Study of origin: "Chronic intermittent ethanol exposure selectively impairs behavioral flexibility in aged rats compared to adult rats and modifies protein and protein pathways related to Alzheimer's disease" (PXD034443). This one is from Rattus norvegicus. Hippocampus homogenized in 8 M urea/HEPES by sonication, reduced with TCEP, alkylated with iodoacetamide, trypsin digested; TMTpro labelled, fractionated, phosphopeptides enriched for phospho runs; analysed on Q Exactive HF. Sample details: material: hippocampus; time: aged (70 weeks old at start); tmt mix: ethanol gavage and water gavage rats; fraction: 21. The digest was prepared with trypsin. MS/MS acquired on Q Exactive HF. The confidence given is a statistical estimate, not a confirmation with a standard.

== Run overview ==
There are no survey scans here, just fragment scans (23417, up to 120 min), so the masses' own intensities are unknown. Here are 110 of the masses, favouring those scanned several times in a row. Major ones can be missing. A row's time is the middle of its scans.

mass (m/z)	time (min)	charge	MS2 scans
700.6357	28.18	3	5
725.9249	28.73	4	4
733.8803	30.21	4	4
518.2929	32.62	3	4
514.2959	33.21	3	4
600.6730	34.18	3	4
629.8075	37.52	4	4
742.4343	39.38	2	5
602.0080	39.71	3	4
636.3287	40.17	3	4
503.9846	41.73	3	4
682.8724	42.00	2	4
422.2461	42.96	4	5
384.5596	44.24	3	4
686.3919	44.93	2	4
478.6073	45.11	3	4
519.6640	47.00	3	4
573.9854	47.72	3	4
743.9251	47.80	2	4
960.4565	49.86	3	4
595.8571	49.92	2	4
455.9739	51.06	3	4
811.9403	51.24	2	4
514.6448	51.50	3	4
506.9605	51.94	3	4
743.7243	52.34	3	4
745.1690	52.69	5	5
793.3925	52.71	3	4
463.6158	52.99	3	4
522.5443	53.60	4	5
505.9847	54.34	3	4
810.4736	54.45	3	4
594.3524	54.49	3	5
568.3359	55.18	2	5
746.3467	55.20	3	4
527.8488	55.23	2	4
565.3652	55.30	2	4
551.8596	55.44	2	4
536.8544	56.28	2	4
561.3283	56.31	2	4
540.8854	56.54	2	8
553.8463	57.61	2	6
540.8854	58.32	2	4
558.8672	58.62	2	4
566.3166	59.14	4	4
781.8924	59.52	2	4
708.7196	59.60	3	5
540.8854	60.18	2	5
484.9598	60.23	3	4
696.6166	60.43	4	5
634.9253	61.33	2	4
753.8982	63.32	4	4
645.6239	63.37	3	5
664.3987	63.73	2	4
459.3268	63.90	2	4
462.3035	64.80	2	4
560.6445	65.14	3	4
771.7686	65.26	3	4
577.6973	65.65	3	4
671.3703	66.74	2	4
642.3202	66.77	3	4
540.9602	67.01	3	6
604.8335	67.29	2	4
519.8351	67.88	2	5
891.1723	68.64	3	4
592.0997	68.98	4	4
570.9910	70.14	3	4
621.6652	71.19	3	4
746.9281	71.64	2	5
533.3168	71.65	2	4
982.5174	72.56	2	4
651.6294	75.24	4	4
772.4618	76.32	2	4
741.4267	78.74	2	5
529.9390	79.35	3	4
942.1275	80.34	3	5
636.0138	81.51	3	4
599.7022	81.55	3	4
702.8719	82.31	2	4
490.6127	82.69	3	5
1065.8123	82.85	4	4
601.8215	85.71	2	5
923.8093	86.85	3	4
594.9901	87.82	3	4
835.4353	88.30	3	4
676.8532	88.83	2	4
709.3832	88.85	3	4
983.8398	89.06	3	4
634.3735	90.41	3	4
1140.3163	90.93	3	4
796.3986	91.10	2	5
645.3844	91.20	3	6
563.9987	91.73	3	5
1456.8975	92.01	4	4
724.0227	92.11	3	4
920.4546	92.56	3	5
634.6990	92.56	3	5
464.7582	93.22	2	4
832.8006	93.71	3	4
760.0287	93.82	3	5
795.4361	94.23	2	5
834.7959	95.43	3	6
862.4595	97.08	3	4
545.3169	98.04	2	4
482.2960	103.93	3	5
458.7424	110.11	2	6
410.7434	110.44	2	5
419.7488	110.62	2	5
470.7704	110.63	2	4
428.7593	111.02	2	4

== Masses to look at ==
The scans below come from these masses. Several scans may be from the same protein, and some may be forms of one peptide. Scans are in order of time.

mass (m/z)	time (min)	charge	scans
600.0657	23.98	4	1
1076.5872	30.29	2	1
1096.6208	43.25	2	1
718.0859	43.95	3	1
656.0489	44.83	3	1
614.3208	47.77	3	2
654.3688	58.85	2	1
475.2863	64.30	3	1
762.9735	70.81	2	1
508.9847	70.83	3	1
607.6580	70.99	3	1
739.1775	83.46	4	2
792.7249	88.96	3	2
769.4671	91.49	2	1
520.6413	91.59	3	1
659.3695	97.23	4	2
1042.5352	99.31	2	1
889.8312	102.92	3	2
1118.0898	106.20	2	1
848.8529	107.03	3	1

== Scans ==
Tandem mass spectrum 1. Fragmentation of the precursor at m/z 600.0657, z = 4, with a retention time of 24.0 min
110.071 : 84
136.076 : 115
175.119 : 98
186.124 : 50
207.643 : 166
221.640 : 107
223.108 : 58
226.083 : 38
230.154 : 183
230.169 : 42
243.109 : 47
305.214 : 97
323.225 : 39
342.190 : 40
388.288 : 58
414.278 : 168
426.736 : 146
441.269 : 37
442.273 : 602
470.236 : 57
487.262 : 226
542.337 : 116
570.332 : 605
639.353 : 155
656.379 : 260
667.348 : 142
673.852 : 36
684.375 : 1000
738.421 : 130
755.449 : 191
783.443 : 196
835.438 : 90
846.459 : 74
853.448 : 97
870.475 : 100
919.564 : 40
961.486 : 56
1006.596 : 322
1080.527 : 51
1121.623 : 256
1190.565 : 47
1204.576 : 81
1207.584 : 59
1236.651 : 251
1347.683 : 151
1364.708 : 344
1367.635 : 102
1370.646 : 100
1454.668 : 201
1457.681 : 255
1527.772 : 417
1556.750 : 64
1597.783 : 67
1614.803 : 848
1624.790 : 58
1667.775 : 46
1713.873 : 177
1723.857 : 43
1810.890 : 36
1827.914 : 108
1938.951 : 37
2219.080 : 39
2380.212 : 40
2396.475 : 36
Rank 1: (+304.21)-HQNVSYQDDSK(+304.21)PSQR
Assignment confidence: confident, 99%
Annotated peaks:
* 684.375 = b3
* 1614.803 = y11
* 570.332 = b2
* 442.273 = b1
* 1527.772 = y10
* 1364.708 = y9
* 1006.596 = y6
* 656.379 = a3
* 1121.623 = y7
* 1236.651 = y8
* 487.262 = y4
* 783.443 = b4
* 755.449 = a4
* 1713.873 = y12
* 414.278 = a1
* 1347.683 = y9-NH3
* 426.736 = b5-H2O++
* 667.348 = b3-NH3
* 542.337 = a2
* 136.076 = imm Y
* 1827.914 = y13
* 221.640 = b1++
* 870.475 = b5
* 175.119 = y1
* 853.448 = b5-NH3
* 305.214 = cleaved tag
* 110.071 = imm H
* 1597.783 = y11-NH3
* 470.236 = y4-NH3
* 243.109 = int(QN)
* 919.564 = y5
* 1938.951 = y14-NH3
* 1810.890 = y13-NH3
* 673.852 = y9-H2O++

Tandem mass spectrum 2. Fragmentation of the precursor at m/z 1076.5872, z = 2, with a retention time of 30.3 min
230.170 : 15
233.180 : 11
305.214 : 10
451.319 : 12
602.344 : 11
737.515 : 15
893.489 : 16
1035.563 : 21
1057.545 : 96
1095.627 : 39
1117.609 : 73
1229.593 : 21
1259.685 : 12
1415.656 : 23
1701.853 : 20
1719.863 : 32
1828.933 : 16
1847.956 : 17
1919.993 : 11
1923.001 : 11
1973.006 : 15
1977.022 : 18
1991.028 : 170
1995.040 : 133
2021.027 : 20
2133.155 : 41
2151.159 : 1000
Rank 1: no reliable match

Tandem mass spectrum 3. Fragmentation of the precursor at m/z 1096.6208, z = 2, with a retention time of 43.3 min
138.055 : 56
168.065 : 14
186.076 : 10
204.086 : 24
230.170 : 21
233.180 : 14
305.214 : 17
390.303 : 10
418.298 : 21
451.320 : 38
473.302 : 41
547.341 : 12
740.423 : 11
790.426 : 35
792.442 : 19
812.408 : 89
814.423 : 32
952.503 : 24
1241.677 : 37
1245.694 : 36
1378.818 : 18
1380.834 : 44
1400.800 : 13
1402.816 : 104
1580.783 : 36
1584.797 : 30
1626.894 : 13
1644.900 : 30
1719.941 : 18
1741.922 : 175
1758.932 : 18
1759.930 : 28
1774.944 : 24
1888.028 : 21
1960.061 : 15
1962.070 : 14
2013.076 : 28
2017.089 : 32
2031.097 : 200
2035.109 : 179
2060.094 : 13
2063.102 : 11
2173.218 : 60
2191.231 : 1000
Rank 1: (+304.21)-IEQDGVK(+304.21)PEDK(+304.21) with a sodium ion in place of a proton (+21.982 Da) (unlocalised)
Assignment confidence: probable, 90%
Annotated peaks:
* 1741.922 = b10
* 1402.816 = y7
* 451.320 = y1
* 790.426 = b4
* 814.423 = y4
* 1774.944 = y10
* 418.298 = b1
* 1378.818 = b7
* 305.214 = cleaved tag
* 1626.894 = b9
* 547.341 = b2
* 390.303 = a1

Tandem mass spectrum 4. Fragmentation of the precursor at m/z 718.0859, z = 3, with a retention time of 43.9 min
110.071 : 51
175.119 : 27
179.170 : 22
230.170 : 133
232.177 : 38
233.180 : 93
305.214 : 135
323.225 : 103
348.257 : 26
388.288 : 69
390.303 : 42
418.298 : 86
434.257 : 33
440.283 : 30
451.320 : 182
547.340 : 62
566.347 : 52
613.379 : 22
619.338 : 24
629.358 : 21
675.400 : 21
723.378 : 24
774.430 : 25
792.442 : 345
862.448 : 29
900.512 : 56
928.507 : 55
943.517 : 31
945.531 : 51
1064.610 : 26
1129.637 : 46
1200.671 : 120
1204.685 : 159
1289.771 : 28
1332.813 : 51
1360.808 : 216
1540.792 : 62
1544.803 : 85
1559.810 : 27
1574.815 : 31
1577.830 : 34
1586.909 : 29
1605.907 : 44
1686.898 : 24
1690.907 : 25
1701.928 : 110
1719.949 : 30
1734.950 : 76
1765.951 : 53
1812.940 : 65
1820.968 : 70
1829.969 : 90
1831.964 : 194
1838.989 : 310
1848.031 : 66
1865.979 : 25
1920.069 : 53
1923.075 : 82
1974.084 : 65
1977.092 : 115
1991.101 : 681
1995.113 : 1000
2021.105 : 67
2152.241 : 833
Against scan 3, the neutral mass is about 39.99 Da lighter. Shared peaks include that scan's b1, b2 and y1. Moved by the same mass: scan 3's b9 to 1586.909, b10 to 1701.928, y10 to 1734.950.
Rank 1: (+304.21)-IEQD(-18.01)GVK(+304.21)PEDK(+304.21)
Assignment confidence: probable, 85%
Annotated peaks:
* 2152.241 = prec
* 792.442 = y4
* 1360.808 = b7
* 451.320 = y1
* 305.214 = cleaved tag
* 1701.928 = b10
* 418.298 = b1
* 1734.950 = y10
* 547.340 = b2
* 900.512 = a6
* 928.507 = b6
* 566.347 = y2
* 1332.813 = a7
* 1605.907 = y9
* 390.303 = a1
* 1586.909 = b9
* 774.430 = y4-H2O
* 675.400 = b3

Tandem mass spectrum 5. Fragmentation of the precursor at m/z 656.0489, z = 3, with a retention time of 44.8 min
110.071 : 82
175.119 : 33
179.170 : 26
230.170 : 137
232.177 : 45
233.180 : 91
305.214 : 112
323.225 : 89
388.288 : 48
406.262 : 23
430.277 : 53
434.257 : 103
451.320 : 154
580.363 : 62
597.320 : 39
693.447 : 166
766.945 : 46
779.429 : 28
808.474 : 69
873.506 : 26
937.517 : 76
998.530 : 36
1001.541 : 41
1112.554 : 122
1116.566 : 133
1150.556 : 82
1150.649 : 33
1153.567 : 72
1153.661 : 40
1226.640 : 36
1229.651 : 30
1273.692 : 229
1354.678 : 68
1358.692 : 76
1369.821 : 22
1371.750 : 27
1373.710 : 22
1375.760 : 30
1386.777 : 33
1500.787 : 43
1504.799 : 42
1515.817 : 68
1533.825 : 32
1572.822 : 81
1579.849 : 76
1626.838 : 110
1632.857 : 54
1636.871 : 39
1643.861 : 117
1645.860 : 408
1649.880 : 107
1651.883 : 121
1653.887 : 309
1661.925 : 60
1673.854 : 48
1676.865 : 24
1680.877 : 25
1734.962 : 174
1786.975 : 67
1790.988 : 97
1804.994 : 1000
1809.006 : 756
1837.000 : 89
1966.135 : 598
Rank 1: (+304.21)-EYK(+304.21)EDLEK(+304.21)
Assignment confidence: confident, 99%
Annotated peaks:
* 1966.135 = prec
* 1273.692 = b5
* 693.447 = y3
* 451.320 = y1
* 305.214 = cleaved tag
* 434.257 = b1
* 937.517 = y5
* 808.474 = y4
* 1515.817 = b7
* 580.363 = y2
* 766.945 = y7++
* 597.320 = b2
* 1386.777 = b6
* 406.262 = a1
* 1369.821 = y6

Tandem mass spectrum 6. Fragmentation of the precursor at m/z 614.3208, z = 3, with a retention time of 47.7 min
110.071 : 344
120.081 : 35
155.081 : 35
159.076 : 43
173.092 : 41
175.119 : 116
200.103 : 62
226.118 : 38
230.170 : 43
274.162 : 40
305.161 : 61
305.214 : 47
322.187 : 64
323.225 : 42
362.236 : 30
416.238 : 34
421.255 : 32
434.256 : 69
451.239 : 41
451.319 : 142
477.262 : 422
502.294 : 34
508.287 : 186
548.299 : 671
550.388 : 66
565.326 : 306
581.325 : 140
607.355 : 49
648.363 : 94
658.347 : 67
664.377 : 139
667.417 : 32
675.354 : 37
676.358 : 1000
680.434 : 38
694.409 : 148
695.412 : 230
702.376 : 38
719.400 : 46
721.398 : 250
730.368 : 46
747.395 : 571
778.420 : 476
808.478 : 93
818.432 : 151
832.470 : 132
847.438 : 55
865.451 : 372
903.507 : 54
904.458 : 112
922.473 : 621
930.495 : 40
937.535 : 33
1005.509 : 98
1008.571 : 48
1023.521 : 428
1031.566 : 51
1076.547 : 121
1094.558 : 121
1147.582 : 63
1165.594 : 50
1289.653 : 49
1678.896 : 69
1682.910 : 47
Rank 1: (+304.21)-GDAQAATGSGGGVSVFR
Assignment confidence: confident, 99%
Annotated peaks:
* 676.358 = b4
* 548.299 = b3
* 922.473 = y10
* 747.395 = b5
* 778.420 = y8
* 1023.521 = y11
* 477.262 = b2
* 865.451 = y9
* 721.398 = y7
* 508.287 = y4
* 818.432 = b6
* 664.377 = y6
* 1076.547 = y12-H2O
* 1094.558 = y12
* 175.119 = y1
* 904.458 = y10-H2O
* 1005.509 = y11-H2O
* 648.363 = a4
* 658.347 = b4-H2O
* 322.187 = y2
* 1147.582 = y13-H2O
* 200.103 = int(AQ)
* 305.161 = y2-NH3
* 847.438 = y9-H2O
* 1165.594 = y13
* 607.355 = y5
* 305.214 = cleaved tag
* 730.368 = b5-NH3
* 719.400 = a5
* 159.076 = int(TG)
* 173.092 = int(AT)
* 155.081 = int(AT-H2O)
* 120.081 = imm F
* 421.255 = y3
* 362.236 = b1

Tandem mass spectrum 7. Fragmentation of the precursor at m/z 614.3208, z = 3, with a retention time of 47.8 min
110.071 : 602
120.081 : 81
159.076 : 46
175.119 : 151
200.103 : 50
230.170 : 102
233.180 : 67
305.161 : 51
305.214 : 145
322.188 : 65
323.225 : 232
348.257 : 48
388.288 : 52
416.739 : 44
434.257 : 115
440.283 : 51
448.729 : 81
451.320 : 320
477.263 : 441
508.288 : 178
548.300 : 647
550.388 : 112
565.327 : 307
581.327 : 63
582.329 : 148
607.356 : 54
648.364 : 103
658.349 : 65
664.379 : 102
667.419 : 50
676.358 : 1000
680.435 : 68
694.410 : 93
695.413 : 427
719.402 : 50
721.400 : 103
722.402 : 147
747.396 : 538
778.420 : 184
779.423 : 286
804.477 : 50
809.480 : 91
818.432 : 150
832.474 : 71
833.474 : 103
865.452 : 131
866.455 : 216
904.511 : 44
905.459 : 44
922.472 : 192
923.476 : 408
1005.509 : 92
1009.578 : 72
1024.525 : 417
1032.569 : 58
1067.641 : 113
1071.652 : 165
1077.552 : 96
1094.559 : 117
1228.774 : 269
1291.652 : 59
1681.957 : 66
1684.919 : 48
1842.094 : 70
The same precursor as scan 6 and at about the same time. The peaks in common include that scan's y4, y5, y6, y7, y8, y9, y10 and y12.
Rank 1: (+304.21)-GDAQAATGSGGGVSVFR
Assignment confidence: confident, 99%
Annotated peaks:
* 676.358 = b4
* 548.300 = b3
* 747.396 = b5
* 477.263 = b2
* 922.472 = y10
* 778.420 = y8
* 508.288 = y4
* 175.119 = y1
* 818.432 = b6
* 305.214 = cleaved tag
* 865.452 = y9
* 1094.559 = y12
* 648.364 = a4
* 721.400 = y7
* 664.379 = y6
* 1005.509 = y11-H2O
* 120.081 = imm F
* 322.188 = y2
* 658.349 = b4-H2O
* 607.356 = y5
* 305.161 = y2-NH3
* 200.103 = int(AQ)
* 719.402 = a5
* 159.076 = int(TG)

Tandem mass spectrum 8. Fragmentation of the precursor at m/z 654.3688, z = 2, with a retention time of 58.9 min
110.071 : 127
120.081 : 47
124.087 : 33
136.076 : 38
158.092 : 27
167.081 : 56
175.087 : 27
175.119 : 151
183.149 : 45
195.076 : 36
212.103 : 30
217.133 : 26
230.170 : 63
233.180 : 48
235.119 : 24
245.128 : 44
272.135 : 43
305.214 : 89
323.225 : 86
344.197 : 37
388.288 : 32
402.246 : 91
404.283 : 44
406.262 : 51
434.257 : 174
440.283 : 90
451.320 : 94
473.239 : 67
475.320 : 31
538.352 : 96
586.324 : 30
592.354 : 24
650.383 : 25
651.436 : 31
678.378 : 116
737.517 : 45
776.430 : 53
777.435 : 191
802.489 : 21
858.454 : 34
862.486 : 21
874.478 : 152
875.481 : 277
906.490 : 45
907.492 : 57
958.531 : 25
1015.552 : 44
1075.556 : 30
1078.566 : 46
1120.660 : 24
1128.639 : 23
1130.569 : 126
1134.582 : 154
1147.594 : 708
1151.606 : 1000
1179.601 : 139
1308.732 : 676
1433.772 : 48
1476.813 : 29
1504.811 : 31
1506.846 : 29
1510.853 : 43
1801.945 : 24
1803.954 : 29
Rank 1: (+304.21)-EPFVELNR
Assignment confidence: confident, 99%
Annotated peaks:
* 434.257 = b1
* 874.478 = y7
* 175.119 = y1
* 678.378 = b3
* 402.246 = y3
* 305.214 = cleaved tag
* 406.262 = a1
* 120.081 = imm F
* 906.490 = b5
* 272.135 = y2-NH3
* 158.092 = y1-NH3
* 650.383 = a3

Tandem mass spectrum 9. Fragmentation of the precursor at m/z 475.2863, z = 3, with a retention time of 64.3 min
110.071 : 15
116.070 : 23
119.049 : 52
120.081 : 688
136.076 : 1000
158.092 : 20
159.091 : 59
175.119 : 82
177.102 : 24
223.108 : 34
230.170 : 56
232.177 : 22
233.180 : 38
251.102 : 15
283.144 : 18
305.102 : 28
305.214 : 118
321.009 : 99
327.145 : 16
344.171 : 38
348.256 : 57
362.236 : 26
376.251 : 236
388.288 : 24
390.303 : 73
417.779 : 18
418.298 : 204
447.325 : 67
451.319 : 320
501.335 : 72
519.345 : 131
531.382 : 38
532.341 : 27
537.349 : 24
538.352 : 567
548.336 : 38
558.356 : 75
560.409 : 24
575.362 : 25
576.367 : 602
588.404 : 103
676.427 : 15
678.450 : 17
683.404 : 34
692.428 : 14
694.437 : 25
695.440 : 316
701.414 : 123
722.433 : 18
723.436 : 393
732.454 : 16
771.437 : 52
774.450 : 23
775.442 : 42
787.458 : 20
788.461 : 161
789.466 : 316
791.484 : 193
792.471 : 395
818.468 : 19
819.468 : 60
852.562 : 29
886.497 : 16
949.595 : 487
Rank 1: (+304.21)-LTGFYSK(+304.21)
Assignment confidence: confident, 99%
Annotated peaks:
* 136.076 = imm Y
* 120.081 = imm F
* 576.367 = b3
* 538.352 = y2
* 723.436 = b4
* 451.319 = y1
* 695.440 = a4
* 418.298 = b1
* 519.345 = b2
* 701.414 = y3
* 305.214 = cleaved tag
* 558.356 = b3-H2O
* 390.303 = a1
* 501.335 = b2-H2O
* 683.404 = y3-H2O
* 223.108 = int(YS-CO)
* 886.497 = b5
* 251.102 = int(YS)

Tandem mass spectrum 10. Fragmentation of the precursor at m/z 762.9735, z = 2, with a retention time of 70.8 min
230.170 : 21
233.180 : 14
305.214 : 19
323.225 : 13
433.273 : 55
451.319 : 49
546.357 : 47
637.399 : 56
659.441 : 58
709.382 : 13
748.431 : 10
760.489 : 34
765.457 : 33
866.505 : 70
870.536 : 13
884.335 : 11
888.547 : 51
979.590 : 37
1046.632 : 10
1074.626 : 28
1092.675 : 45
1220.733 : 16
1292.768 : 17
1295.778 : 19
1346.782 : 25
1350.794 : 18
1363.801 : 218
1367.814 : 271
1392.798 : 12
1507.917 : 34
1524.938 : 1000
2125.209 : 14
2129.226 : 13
Rank 1: (+304.21)-QLLTQWK(+304.21)
Assignment confidence: confident, 99%
Annotated peaks:
* 1524.938 = prec
* 866.505 = y4
* 659.441 = b3
* 637.399 = y2
* 433.273 = b1
* 888.547 = b5
* 451.319 = y1
* 546.357 = b2
* 1092.675 = y6
* 979.590 = y5
* 760.489 = b4
* 765.457 = y3
* 1074.626 = b6
* 305.214 = cleaved tag
* 870.536 = b5-H2O
* 748.431 = y3-NH3
* 1046.632 = a6

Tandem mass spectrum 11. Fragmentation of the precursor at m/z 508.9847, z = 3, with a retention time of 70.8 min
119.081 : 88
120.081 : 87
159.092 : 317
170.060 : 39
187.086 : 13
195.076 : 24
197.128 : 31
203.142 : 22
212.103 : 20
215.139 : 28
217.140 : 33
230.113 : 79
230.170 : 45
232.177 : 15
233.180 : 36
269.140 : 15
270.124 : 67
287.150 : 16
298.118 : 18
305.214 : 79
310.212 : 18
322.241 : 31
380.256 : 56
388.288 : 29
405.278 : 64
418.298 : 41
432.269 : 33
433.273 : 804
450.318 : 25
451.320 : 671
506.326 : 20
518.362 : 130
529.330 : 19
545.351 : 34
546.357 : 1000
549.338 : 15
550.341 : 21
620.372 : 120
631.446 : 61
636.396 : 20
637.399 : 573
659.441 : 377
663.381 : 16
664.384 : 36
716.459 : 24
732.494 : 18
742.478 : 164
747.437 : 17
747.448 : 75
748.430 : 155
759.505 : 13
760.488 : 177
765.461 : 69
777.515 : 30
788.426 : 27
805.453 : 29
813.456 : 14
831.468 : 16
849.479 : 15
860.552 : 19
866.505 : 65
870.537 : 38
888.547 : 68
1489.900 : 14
Same neutral mass as scan 10, at another charge and at about the same time. Recurring here: scan 10's b2, b3, b4, b5, y1, y2, y3 and y4.
Rank 1: (+304.21)-QLLTQWK(+304.21)
Assignment confidence: confident, 99%
Annotated peaks:
* 546.357 = b2
* 433.273 = b1
* 451.320 = y1
* 637.399 = y2
* 659.441 = b3
* 159.092 = imm W
* 760.488 = b4
* 742.478 = b4-H2O
* 748.430 = y3-NH3
* 518.362 = a2
* 620.372 = y2-NH3
* 230.113 = int(TQ)
* 305.214 = cleaved tag
* 747.448 = y3-H2O
* 765.461 = y3
* 888.547 = b5
* 866.505 = y4
* 405.278 = a1
* 631.446 = a3
* 870.537 = b5-H2O
* 197.128 = int(LT-H2O)
* 215.139 = int(LT)
* 212.103 = int(TQ-H2O)
* 860.552 = a5
* 529.330 = b2-NH3
* 732.494 = a4
* 849.479 = y4-NH3

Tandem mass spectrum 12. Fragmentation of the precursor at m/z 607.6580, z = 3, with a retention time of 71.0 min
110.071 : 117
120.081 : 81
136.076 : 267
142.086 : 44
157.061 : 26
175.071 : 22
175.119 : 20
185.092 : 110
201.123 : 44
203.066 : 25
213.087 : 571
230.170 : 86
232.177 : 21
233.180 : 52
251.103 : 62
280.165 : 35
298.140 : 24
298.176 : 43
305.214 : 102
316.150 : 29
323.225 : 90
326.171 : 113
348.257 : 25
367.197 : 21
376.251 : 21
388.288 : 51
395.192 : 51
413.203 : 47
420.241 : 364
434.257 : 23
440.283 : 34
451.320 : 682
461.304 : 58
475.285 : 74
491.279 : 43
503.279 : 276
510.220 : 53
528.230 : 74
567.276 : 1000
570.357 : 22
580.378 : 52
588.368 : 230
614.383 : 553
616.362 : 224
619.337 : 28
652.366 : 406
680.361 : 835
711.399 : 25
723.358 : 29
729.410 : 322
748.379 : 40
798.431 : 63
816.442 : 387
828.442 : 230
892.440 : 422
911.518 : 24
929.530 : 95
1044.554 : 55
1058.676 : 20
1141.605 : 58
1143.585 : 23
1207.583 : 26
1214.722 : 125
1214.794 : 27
Rank 1: (+304.21)-DM(+15.99)IPDLSDYK(+304.21)
Assignment confidence: confident, 99%
Annotated peaks:
* 567.276 = b2
* 680.361 = b3
* 451.320 = y1
* 213.087 = int(PD)
* 614.383 = y2
* 892.440 = b5
* 652.366 = a3
* 816.442 = y4
* 420.241 = b1
* 729.410 = y3
* 503.279 = b2-CH4SO
* 136.076 = imm Y
* 828.442 = b5-CH4SO
* 616.362 = b3-CH4SO
* 326.171 = int(IPD)
* 185.092 = int(PD-CO)
* 305.214 = cleaved tag
* 929.530 = y5
* 528.230 = int(PDLSD)
* 798.431 = y4-H2O
* 1141.605 = y7
* 1044.554 = y6
* 413.203 = int(PDLS)
* 201.123 = int(LS)
* 316.150 = int(DLS)
* 619.337 = y8-NH3++
* 1207.583 = b8
* 203.066 = int(SD)
* 711.399 = y3-H2O
* 298.140 = int(DLS-H2O)
* 911.518 = y5-H2O
* 1143.585 = b8-CH4SO
* 175.071 = int(SD-CO)

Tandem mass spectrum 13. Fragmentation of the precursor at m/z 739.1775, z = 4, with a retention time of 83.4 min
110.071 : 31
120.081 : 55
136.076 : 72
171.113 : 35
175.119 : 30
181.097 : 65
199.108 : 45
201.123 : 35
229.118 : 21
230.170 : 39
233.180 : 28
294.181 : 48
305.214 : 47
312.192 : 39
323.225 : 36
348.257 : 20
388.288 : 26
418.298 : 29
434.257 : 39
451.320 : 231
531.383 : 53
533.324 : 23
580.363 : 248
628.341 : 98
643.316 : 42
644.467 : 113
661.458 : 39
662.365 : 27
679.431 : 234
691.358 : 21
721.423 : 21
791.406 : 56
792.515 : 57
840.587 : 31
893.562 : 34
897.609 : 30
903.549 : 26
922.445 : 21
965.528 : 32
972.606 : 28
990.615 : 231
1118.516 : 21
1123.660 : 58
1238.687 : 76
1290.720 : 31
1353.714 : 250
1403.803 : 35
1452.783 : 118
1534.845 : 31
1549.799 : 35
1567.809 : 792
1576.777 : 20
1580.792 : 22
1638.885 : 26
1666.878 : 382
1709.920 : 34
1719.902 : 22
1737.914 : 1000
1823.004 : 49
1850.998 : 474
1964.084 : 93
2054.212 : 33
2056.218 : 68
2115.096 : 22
Rank 1: (+304.21)-EQEK(+304.21)DDVDVALLPTIVEK(+304.21)
Assignment confidence: confident, 99%
Annotated peaks:
* 1737.914 = b10
* 1567.809 = b8
* 1850.998 = b11
* 1666.878 = b9
* 1353.714 = b6
* 580.363 = y2
* 679.431 = y3
* 990.615 = y6
* 451.320 = y1
* 1452.783 = b7
* 1964.084 = b12
* 1238.687 = b5
* 181.097 = int(PT-H2O)
* 1123.660 = b4
* 792.515 = y4
* 1823.004 = a11
* 294.181 = int(LPT-H2O)
* 305.214 = cleaved tag
* 199.108 = int(PT)
* 434.257 = b1
* 312.192 = int(LPT)
* 1549.799 = b8-H2O
* 201.123 = int(VE-CO)
* 171.113 = int(VA)
* 893.562 = y5
* 1709.920 = a10
* 972.606 = y6-H2O
* 1638.885 = a9
* 1719.902 = b10-H2O
* 229.118 = int(VE)
* 691.358 = b3

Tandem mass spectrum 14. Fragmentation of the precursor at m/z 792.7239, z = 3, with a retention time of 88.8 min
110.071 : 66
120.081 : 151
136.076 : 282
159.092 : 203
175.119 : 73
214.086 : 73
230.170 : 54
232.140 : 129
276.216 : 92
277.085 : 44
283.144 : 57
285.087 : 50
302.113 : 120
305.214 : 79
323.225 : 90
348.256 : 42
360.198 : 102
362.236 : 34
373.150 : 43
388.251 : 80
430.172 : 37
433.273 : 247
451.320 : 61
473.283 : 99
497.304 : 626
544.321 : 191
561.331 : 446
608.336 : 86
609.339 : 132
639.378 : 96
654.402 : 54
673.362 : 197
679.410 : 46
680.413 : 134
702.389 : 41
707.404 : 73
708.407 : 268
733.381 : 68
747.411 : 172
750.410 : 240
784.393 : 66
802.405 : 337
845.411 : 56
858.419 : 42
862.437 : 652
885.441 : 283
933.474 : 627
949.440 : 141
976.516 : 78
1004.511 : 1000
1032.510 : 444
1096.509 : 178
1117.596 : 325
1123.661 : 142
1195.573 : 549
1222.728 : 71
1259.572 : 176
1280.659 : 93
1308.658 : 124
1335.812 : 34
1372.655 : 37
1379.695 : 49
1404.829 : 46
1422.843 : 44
Rank 1: (+304.21)-QQWDAAIYFM(+15.99)EEALQGR
Assignment confidence: confident, 99%
Annotated peaks:
* 1004.511 = b6
* 862.437 = b4
* 933.474 = b5
* 1195.573 = y10-CH4SO
* 561.331 = b2
* 1032.510 = y9-CH4SO
* 802.405 = y7
* 1117.596 = b7
* 885.441 = y8-CH4SO
* 136.076 = imm Y
* 433.273 = b1
* 159.092 = imm W
* 673.362 = y6
* 544.321 = y5
* 1096.509 = y9
* 1259.572 = y10
* 747.411 = b3
* 120.081 = imm F
* 949.440 = y8
* 232.140 = y2
* 1308.658 = y11-CH4SO
* 302.113 = int(WD)
* 360.198 = y3
* 473.283 = y4
* 1280.659 = b8
* 305.214 = cleaved tag
* 976.516 = a6
* 175.119 = y1
* 784.393 = y7-H2O
* 845.411 = b4-NH3
* 1379.695 = y12-CH4SO
* 277.085 = int(M(+15.99)E)
* 373.150 = int(WDA)
* 430.172 = int(QWD)
* 1372.655 = y11

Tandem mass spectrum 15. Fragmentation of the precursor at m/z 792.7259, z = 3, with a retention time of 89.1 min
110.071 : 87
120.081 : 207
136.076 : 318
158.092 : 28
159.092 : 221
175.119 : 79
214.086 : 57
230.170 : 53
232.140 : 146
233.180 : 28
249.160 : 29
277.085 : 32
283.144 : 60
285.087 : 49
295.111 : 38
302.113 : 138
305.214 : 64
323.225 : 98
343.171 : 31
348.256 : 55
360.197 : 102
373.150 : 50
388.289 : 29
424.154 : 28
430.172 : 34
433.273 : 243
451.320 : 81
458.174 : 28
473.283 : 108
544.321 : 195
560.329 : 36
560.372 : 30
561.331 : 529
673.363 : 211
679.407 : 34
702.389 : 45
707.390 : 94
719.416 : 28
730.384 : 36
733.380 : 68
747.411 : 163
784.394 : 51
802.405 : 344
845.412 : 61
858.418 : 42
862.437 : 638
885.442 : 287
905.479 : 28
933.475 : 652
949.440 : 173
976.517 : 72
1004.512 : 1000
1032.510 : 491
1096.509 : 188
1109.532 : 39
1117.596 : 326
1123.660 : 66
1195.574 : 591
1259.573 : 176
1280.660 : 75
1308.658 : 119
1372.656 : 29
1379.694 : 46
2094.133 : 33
The same precursor as scan 14 and at about the same time. Shared peaks include that scan's y4, y5, y6, y7, y8, y9, y10 and y11.
Rank 1: (+304.21)-QQWDAAIYFM(+15.99)EEALQGR
Assignment confidence: confident, 99%
Annotated peaks:
* 1004.512 = b6
* 933.475 = b5
* 862.437 = b4
* 1195.574 = y10-CH4SO
* 561.331 = b2
* 1032.510 = y9-CH4SO
* 802.405 = y7
* 1117.596 = b7
* 136.076 = imm Y
* 885.442 = y8-CH4SO
* 433.273 = b1
* 159.092 = imm W
* 673.363 = y6
* 120.081 = imm F
* 544.321 = y5
* 1096.509 = y9
* 1259.573 = y10
* 949.440 = y8
* 747.411 = b3
* 232.140 = y2
* 302.113 = int(WD)
* 1308.658 = y11-CH4SO
* 473.283 = y4
* 360.197 = y3
* 175.119 = y1
* 1280.660 = b8
* 976.517 = a6
* 305.214 = cleaved tag
* 845.412 = b4-NH3
* 784.394 = y7-H2O
* 373.150 = int(WDA)
* 1379.694 = y12-CH4SO
* 295.111 = int(FM(+15.99))
* 730.384 = b3-NH3
* 430.172 = int(QWD)
* 277.085 = int(M(+15.99)E)
* 343.171 = y3-NH3
* 1372.656 = y11
* 158.092 = y1-NH3
* 719.416 = a3
* 905.479 = a5
* 458.174 = int(YFM(+15.99))
* 424.154 = int(FM(+15.99)E)

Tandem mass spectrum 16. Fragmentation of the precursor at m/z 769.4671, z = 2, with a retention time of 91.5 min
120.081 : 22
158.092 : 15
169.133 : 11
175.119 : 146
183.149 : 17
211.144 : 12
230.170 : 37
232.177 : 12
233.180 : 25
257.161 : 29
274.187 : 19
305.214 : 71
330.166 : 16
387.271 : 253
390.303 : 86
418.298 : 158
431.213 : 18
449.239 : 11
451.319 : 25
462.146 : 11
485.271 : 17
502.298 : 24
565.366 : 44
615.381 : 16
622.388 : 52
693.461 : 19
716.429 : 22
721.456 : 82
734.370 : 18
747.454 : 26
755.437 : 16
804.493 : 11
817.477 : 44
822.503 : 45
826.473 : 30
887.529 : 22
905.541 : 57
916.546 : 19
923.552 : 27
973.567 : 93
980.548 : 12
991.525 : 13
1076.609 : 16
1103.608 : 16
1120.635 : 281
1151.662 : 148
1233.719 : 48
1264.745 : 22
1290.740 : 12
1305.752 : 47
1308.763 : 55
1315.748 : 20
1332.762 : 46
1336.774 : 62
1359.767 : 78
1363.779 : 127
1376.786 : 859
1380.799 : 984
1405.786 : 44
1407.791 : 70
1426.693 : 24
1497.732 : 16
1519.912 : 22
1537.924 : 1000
Rank 1: (+304.21)-IFGVTTLDIVR
Assignment confidence: confident, 99%
Annotated peaks:
* 1537.924 = prec
* 1120.635 = y10
* 387.271 = y3
* 418.298 = b1
* 1151.662 = b8
* 175.119 = y1
* 973.567 = y9
* 390.303 = a1
* 721.456 = b4
* 305.214 = cleaved tag
* 905.541 = b6-H2O
* 622.388 = b3
* 822.503 = b5
* 817.477 = y7
* 565.366 = b2
* 257.161 = y2-NH3
* 923.552 = b6
* 502.298 = y4
* 716.429 = y6
* 1264.745 = b9
* 120.081 = imm F
* 693.461 = a4
* 274.187 = y2
* 916.546 = y8
* 431.213 = int(TTLD)
* 485.271 = y4-NH3
* 615.381 = y5
* 330.166 = int(TLD)
* 1103.608 = y10-NH3
* 158.092 = y1-NH3
* 804.493 = b5-H2O

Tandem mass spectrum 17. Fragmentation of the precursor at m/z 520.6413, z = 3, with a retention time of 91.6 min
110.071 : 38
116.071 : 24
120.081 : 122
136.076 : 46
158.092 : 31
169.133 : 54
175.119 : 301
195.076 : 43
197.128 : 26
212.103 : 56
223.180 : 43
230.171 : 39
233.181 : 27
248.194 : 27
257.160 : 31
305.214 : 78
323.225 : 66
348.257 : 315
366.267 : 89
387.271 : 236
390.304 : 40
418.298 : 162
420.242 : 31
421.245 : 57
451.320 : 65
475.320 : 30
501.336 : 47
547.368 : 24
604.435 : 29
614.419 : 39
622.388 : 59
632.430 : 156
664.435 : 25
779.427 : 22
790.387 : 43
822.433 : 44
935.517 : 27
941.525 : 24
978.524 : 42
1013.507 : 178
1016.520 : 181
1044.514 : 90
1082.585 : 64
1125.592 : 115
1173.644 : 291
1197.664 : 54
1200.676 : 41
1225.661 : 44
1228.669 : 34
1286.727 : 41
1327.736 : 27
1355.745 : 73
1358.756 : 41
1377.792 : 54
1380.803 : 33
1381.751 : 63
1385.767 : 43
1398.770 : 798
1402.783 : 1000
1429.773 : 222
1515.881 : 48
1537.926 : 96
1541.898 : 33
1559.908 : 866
Relative to scan 16, this peptide measures about 21.98 Da heavier. Shared peaks include scan 16's b1, b3, y1 and y3. Moved by the same mass: scan 16's b8 to 1173.644, b9 to 1286.727.
Rank 1: (+304.21)-IFGVTTLDIVR + a sodium ion in place of a proton (+21.982 Da) (site open)
Assignment confidence: probable, 90%
Annotated peaks:
* 1559.908 = prec
* 175.119 = y1
* 1173.644 = b8
* 387.271 = y3
* 418.298 = b1
* 120.081 = imm F
* 1125.592 = y10-NH3
* 305.214 = cleaved tag
* 622.388 = b3
* 822.433 = y7-NH3
* 978.524 = y9-NH3
* 1286.727 = b9
* 390.304 = a1
* 257.160 = y2-NH3
* 158.092 = y1-NH3

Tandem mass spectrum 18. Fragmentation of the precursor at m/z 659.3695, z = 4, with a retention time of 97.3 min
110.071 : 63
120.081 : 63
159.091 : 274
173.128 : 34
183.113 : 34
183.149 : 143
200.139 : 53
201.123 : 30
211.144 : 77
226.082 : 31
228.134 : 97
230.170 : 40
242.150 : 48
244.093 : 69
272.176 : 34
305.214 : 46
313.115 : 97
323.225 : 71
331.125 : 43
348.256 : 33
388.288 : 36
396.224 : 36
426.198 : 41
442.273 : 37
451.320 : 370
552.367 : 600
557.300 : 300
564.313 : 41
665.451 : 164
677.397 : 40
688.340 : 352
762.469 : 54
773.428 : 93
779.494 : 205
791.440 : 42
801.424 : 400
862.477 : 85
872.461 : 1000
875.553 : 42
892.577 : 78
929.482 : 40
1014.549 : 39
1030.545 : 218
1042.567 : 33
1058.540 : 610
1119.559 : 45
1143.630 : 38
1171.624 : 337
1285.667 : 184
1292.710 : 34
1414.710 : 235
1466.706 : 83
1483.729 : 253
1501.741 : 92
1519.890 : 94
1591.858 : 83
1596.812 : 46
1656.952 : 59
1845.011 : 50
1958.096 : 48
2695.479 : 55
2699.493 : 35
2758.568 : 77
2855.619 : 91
Rank 1: (+304.21)-HDMLAWINESLQLNLTK(+304.21)
Assignment confidence: confident, 99%
Annotated peaks:
* 872.461 = b5
* 1058.540 = b6
* 552.367 = y2
* 801.424 = b4
* 451.320 = y1
* 688.340 = b3
* 1171.624 = b7
* 557.300 = b2
* 159.091 = imm W
* 1483.729 = b10-H2O
* 1414.710 = b9
* 1030.545 = a6
* 779.494 = y4
* 1285.667 = b8
* 665.451 = y3
* 313.115 = int(NES-H2O)
* 228.134 = int(IN)
* 773.428 = a4
* 1501.741 = b10
* 892.577 = y5
* 244.093 = int(NE)
* 110.071 = imm H
* 762.469 = y4-NH3
* 200.139 = int(IN-CO)
* 242.150 = int(LQ)
* 305.214 = cleaved tag
* 1596.812 = b11-H2O
* 331.125 = int(NES)
* 875.553 = y5-NH3
* 1143.630 = a7
* 442.273 = b1
* 183.113 = int(SL-H2O)
* 173.128 = int(SL-CO)
* 226.082 = int(NE-H2O)
* 201.123 = int(SL)

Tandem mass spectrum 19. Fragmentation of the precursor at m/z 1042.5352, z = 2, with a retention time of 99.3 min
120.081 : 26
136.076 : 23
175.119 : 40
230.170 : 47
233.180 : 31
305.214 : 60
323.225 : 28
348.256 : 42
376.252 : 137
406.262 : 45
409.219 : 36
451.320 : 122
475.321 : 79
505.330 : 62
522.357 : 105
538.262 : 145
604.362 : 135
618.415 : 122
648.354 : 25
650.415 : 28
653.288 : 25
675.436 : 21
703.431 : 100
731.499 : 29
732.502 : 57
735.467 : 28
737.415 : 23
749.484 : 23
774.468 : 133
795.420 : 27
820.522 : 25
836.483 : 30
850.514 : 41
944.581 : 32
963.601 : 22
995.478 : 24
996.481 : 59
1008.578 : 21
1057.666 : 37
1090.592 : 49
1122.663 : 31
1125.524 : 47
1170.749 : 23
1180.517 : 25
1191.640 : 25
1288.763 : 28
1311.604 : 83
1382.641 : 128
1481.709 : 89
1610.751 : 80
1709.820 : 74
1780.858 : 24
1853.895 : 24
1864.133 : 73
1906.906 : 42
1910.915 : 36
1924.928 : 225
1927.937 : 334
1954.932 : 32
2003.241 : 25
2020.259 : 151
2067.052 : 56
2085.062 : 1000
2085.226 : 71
Rank 1: (+304.21)-AVEVAWETLQDEFSR
Assignment confidence: confident, 99%
Annotated peaks:
* 538.262 = y4
* 376.252 = b1
* 604.362 = b3
* 774.468 = b5
* 703.431 = b4
* 475.321 = b2
* 305.214 = cleaved tag
* 348.256 = a1
* 175.119 = y1
* 409.219 = y3
* 120.081 = imm F
* 653.288 = y5
* 995.478 = y8
* 675.436 = a4

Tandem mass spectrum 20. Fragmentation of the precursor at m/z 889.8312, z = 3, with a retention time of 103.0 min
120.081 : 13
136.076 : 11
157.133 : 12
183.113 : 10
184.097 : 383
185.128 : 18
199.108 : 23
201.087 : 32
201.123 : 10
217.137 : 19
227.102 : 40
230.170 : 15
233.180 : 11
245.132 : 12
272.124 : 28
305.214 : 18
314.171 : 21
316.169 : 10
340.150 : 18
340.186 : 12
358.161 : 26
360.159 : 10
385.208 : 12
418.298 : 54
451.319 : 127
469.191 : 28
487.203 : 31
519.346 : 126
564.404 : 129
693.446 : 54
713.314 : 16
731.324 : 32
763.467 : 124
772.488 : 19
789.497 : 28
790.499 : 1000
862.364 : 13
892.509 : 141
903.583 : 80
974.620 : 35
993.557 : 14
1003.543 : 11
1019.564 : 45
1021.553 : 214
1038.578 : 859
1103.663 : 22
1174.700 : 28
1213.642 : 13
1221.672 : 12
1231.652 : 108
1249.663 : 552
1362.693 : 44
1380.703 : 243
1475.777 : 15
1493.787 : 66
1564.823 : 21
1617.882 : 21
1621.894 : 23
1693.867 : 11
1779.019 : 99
Rank 1: (+304.21)-ITPFEEK(+100.02)MIAEAIPELK(+304.21)
Assignment confidence: probable, 90%
Annotated peaks:
* 790.499 = y4
* 1249.663 = b7
* 1380.703 = b8
* 1021.553 = b6
* 892.509 = b5
* 564.404 = y2
* 451.319 = y1
* 519.346 = b2
* 763.467 = b4
* 1231.652 = b7-H2O
* 903.583 = y5
* 1493.787 = b9
* 418.298 = b1
* 693.446 = y3
* 1362.693 = b8-H2O
* 227.102 = int(PE)
* 974.620 = y6
* 731.324 = int(PFEEK(+100.02))
* 201.087 = int(AE)
* 487.203 = int(EEK(+100.02))
* 272.124 = int(AEA)
* 469.191 = int(EEK(+100.02)-H2O)
* 1174.700 = y8
* 358.161 = int(EK(+100.02))
* 199.108 = int(TP)
* 1103.663 = y7
* 314.171 = int(IAE)
* 1564.823 = b10
* 772.488 = y4-H2O
* 217.137 = int(MI-CO)
* 185.128 = int(IA)
* 305.214 = cleaved tag
* 340.150 = int(EK(+100.02)-H2O)
* 1475.777 = b9-H2O
* 993.557 = a6
* 120.081 = imm F
* 862.364 = int(PFEEK(+100.02)M)
* 245.132 = int(MI)
* 385.208 = int(IAEA)
* 340.186 = int(IPE)
* 157.133 = int(IA-CO)
* 1221.672 = a7
* 1003.543 = b6-H2O
* 1693.867 = b11
* 360.159 = int(K(+100.02)M)
* 316.169 = int(MIA)

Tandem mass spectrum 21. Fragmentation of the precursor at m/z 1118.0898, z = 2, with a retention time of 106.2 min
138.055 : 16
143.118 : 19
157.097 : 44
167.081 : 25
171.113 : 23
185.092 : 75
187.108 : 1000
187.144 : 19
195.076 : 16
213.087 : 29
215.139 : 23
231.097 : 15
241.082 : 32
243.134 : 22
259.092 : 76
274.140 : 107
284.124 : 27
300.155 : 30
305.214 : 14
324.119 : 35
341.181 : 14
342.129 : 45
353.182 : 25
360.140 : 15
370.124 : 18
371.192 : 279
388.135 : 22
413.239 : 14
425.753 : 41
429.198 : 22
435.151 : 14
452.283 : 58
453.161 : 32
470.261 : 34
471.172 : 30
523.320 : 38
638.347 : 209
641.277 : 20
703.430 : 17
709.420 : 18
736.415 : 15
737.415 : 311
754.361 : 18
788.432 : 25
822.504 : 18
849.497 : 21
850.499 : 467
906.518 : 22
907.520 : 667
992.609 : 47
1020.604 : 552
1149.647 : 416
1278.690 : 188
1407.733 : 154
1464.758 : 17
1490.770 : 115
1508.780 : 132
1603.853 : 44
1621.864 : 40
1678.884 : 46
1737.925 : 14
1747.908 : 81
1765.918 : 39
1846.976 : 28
Rank 1: (+304.21)-FADVLGLEEETLGSVPSPA
Assignment confidence: confident, 99%
Annotated peaks:
* 187.108 = y2
* 907.520 = b6
* 1020.604 = b7
* 850.499 = b5
* 1149.647 = b8
* 737.415 = b4
* 371.192 = y4
* 638.347 = b3
* 1278.690 = b9
* 1407.733 = b10
* 1508.780 = b11
* 1490.770 = b11-H2O
* 274.140 = y3
* 1747.908 = b14-H2O
* 259.092 = int(EE)
* 185.092 = int(PS)
* 452.283 = b1
* 992.609 = a7
* 1678.884 = b13
* 342.129 = int(EET-H2O)
* 157.097 = int(PS-CO)
* 1603.853 = b12-H2O
* 1621.864 = b12
* 1765.918 = b14
* 523.320 = b2
* 470.261 = y5
* 241.082 = int(EE-H2O)
* 300.155 = int(GLE)
* 213.087 = int(ET-H2O)
* 1846.976 = b15-H2O
* 167.081 = int(PS-H2O)
* 353.182 = y4-H2O
* 215.139 = int(TL)
* 171.113 = int(LG)
* 388.135 = int(EEE)
* 243.134 = int(LE)
* 429.198 = int(GLEE)
* 187.144 = int(TL-CO)
* 143.118 = int(LG-CO)
* 370.124 = int(EEE-H2O)
* 822.504 = a5
* 709.420 = a4
* 360.140 = int(EET)
* 231.097 = int(ET)
* 1737.925 = a14
* 305.214 = cleaved tag
* 341.181 = int(GSVP)
* 413.239 = int(LGLE)

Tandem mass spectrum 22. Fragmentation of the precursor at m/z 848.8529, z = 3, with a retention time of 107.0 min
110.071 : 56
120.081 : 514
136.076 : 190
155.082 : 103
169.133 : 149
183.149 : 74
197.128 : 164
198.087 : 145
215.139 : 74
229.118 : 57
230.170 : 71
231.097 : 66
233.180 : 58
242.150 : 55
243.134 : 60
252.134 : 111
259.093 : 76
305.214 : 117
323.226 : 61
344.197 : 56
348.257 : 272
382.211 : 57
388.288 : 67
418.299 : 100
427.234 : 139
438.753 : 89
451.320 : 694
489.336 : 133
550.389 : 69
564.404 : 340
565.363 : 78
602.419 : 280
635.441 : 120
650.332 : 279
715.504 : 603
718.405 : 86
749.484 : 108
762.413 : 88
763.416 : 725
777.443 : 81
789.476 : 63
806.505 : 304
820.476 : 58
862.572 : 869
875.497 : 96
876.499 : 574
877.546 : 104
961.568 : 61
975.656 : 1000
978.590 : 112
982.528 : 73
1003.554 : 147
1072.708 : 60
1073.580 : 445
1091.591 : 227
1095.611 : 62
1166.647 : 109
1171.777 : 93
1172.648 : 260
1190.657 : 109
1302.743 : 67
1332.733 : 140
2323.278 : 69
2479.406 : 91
Rank 1: (+304.21)-LAIIFLPVFTFTAGNALK(+304.21)
Assignment confidence: confident, 99%
Annotated peaks:
* 975.656 = b6
* 862.572 = b5
* 451.320 = y1
* 715.504 = b4
* 120.081 = imm F
* 564.404 = y2
* 806.505 = y5
* 602.419 = b3
* 197.128 = int(PV)
* 169.133 = int(PV-CO)
* 489.336 = b2
* 635.441 = y3
* 305.214 = cleaved tag
* 978.590 = y7
* 749.484 = y4
* 877.546 = y6
* 418.299 = b1
* 1171.777 = b8
* 789.476 = y5-NH3
* 961.568 = y7-NH3
* 1072.708 = b7
* 344.197 = int(PVF)

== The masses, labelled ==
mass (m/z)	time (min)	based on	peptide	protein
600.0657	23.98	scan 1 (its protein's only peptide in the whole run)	(+304.21)-HQNVSYQDDSK(+304.21)PSQR	Aasdhppt (rests on one peptide)
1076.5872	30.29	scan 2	unknown	-
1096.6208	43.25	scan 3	(+304.21)-IEQDGVK(+304.21)PEDK(+304.21) with a sodium ion in place of a proton (+21.982 Da) (unlocalised)	Gap43
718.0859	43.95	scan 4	(+304.21)-IEQD(-18.01)GVK(+304.21)PEDK(+304.21)	Gap43
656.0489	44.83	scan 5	(+304.21)-EYK(+304.21)EDLEK(+304.21)	Paxbp1
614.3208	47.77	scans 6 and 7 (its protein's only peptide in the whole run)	(+304.21)-GDAQAATGSGGGVSVFR	Kbtbd11 (rests on one peptide)
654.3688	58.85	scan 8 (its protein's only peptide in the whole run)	(+304.21)-EPFVELNR	Rmnd5a (rests on one peptide)
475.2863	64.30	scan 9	(+304.21)-LTGFYSK(+304.21)	Mt-nd5
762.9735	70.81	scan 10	(+304.21)-QLLTQWK(+304.21)	Fry
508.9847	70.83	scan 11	(+304.21)-QLLTQWK(+304.21)	Fry
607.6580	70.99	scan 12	(+304.21)-DM(+15.99)IPDLSDYK(+304.21)	Opa1
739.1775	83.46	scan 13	(+304.21)-EQEK(+304.21)DDVDVALLPTIVEK(+304.21)	Paxbp1
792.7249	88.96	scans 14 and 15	(+304.21)-QQWDAAIYFM(+15.99)EEALQGR	Opa1
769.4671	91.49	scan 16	(+304.21)-IFGVTTLDIVR	Mdh2
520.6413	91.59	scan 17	(+304.21)-IFGVTTLDIVR with a sodium ion in place of a proton (+21.982 Da); the site is not settled	Mdh2
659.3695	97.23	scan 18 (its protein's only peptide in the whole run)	(+304.21)-HDMLAWINESLQLNLTK(+304.21)	Mapre1 (rests on one peptide)
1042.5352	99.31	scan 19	(+304.21)-AVEVAWETLQDEFSR	Opa1
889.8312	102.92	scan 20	(+304.21)-ITPFEEK(+100.02)MIAEAIPELK(+304.21)	Mdh2
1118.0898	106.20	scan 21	(+304.21)-FADVLGLEEETLGSVPSPA	Uchl1
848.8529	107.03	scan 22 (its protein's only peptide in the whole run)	(+304.21)-LAIIFLPVFTFTAGNALK(+304.21)	Parl (rests on one peptide)

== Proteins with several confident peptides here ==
- Scans 5 and 13: 2 peptides of PAX3 and PAX7 binding protein 1 (Paxbp1, D4A8C8). These scans cover residues 139-146 and 677-694 of its 929 residues.
- Scans 12, 14, 15 and 19: 3 peptides of Dynamin-like GTPase OPA1, mitochondrial (Opa1, Q2TA68). These scans cover residues 124-133, 669-683 and 739-755 of its 960 residues.
- Scans 16, 17 and 20: 2 peptides of Malate dehydrogenase, mitochondrial (Mdh2, P04636). These scans cover residues 166-176 and 308-324 of its 338 residues.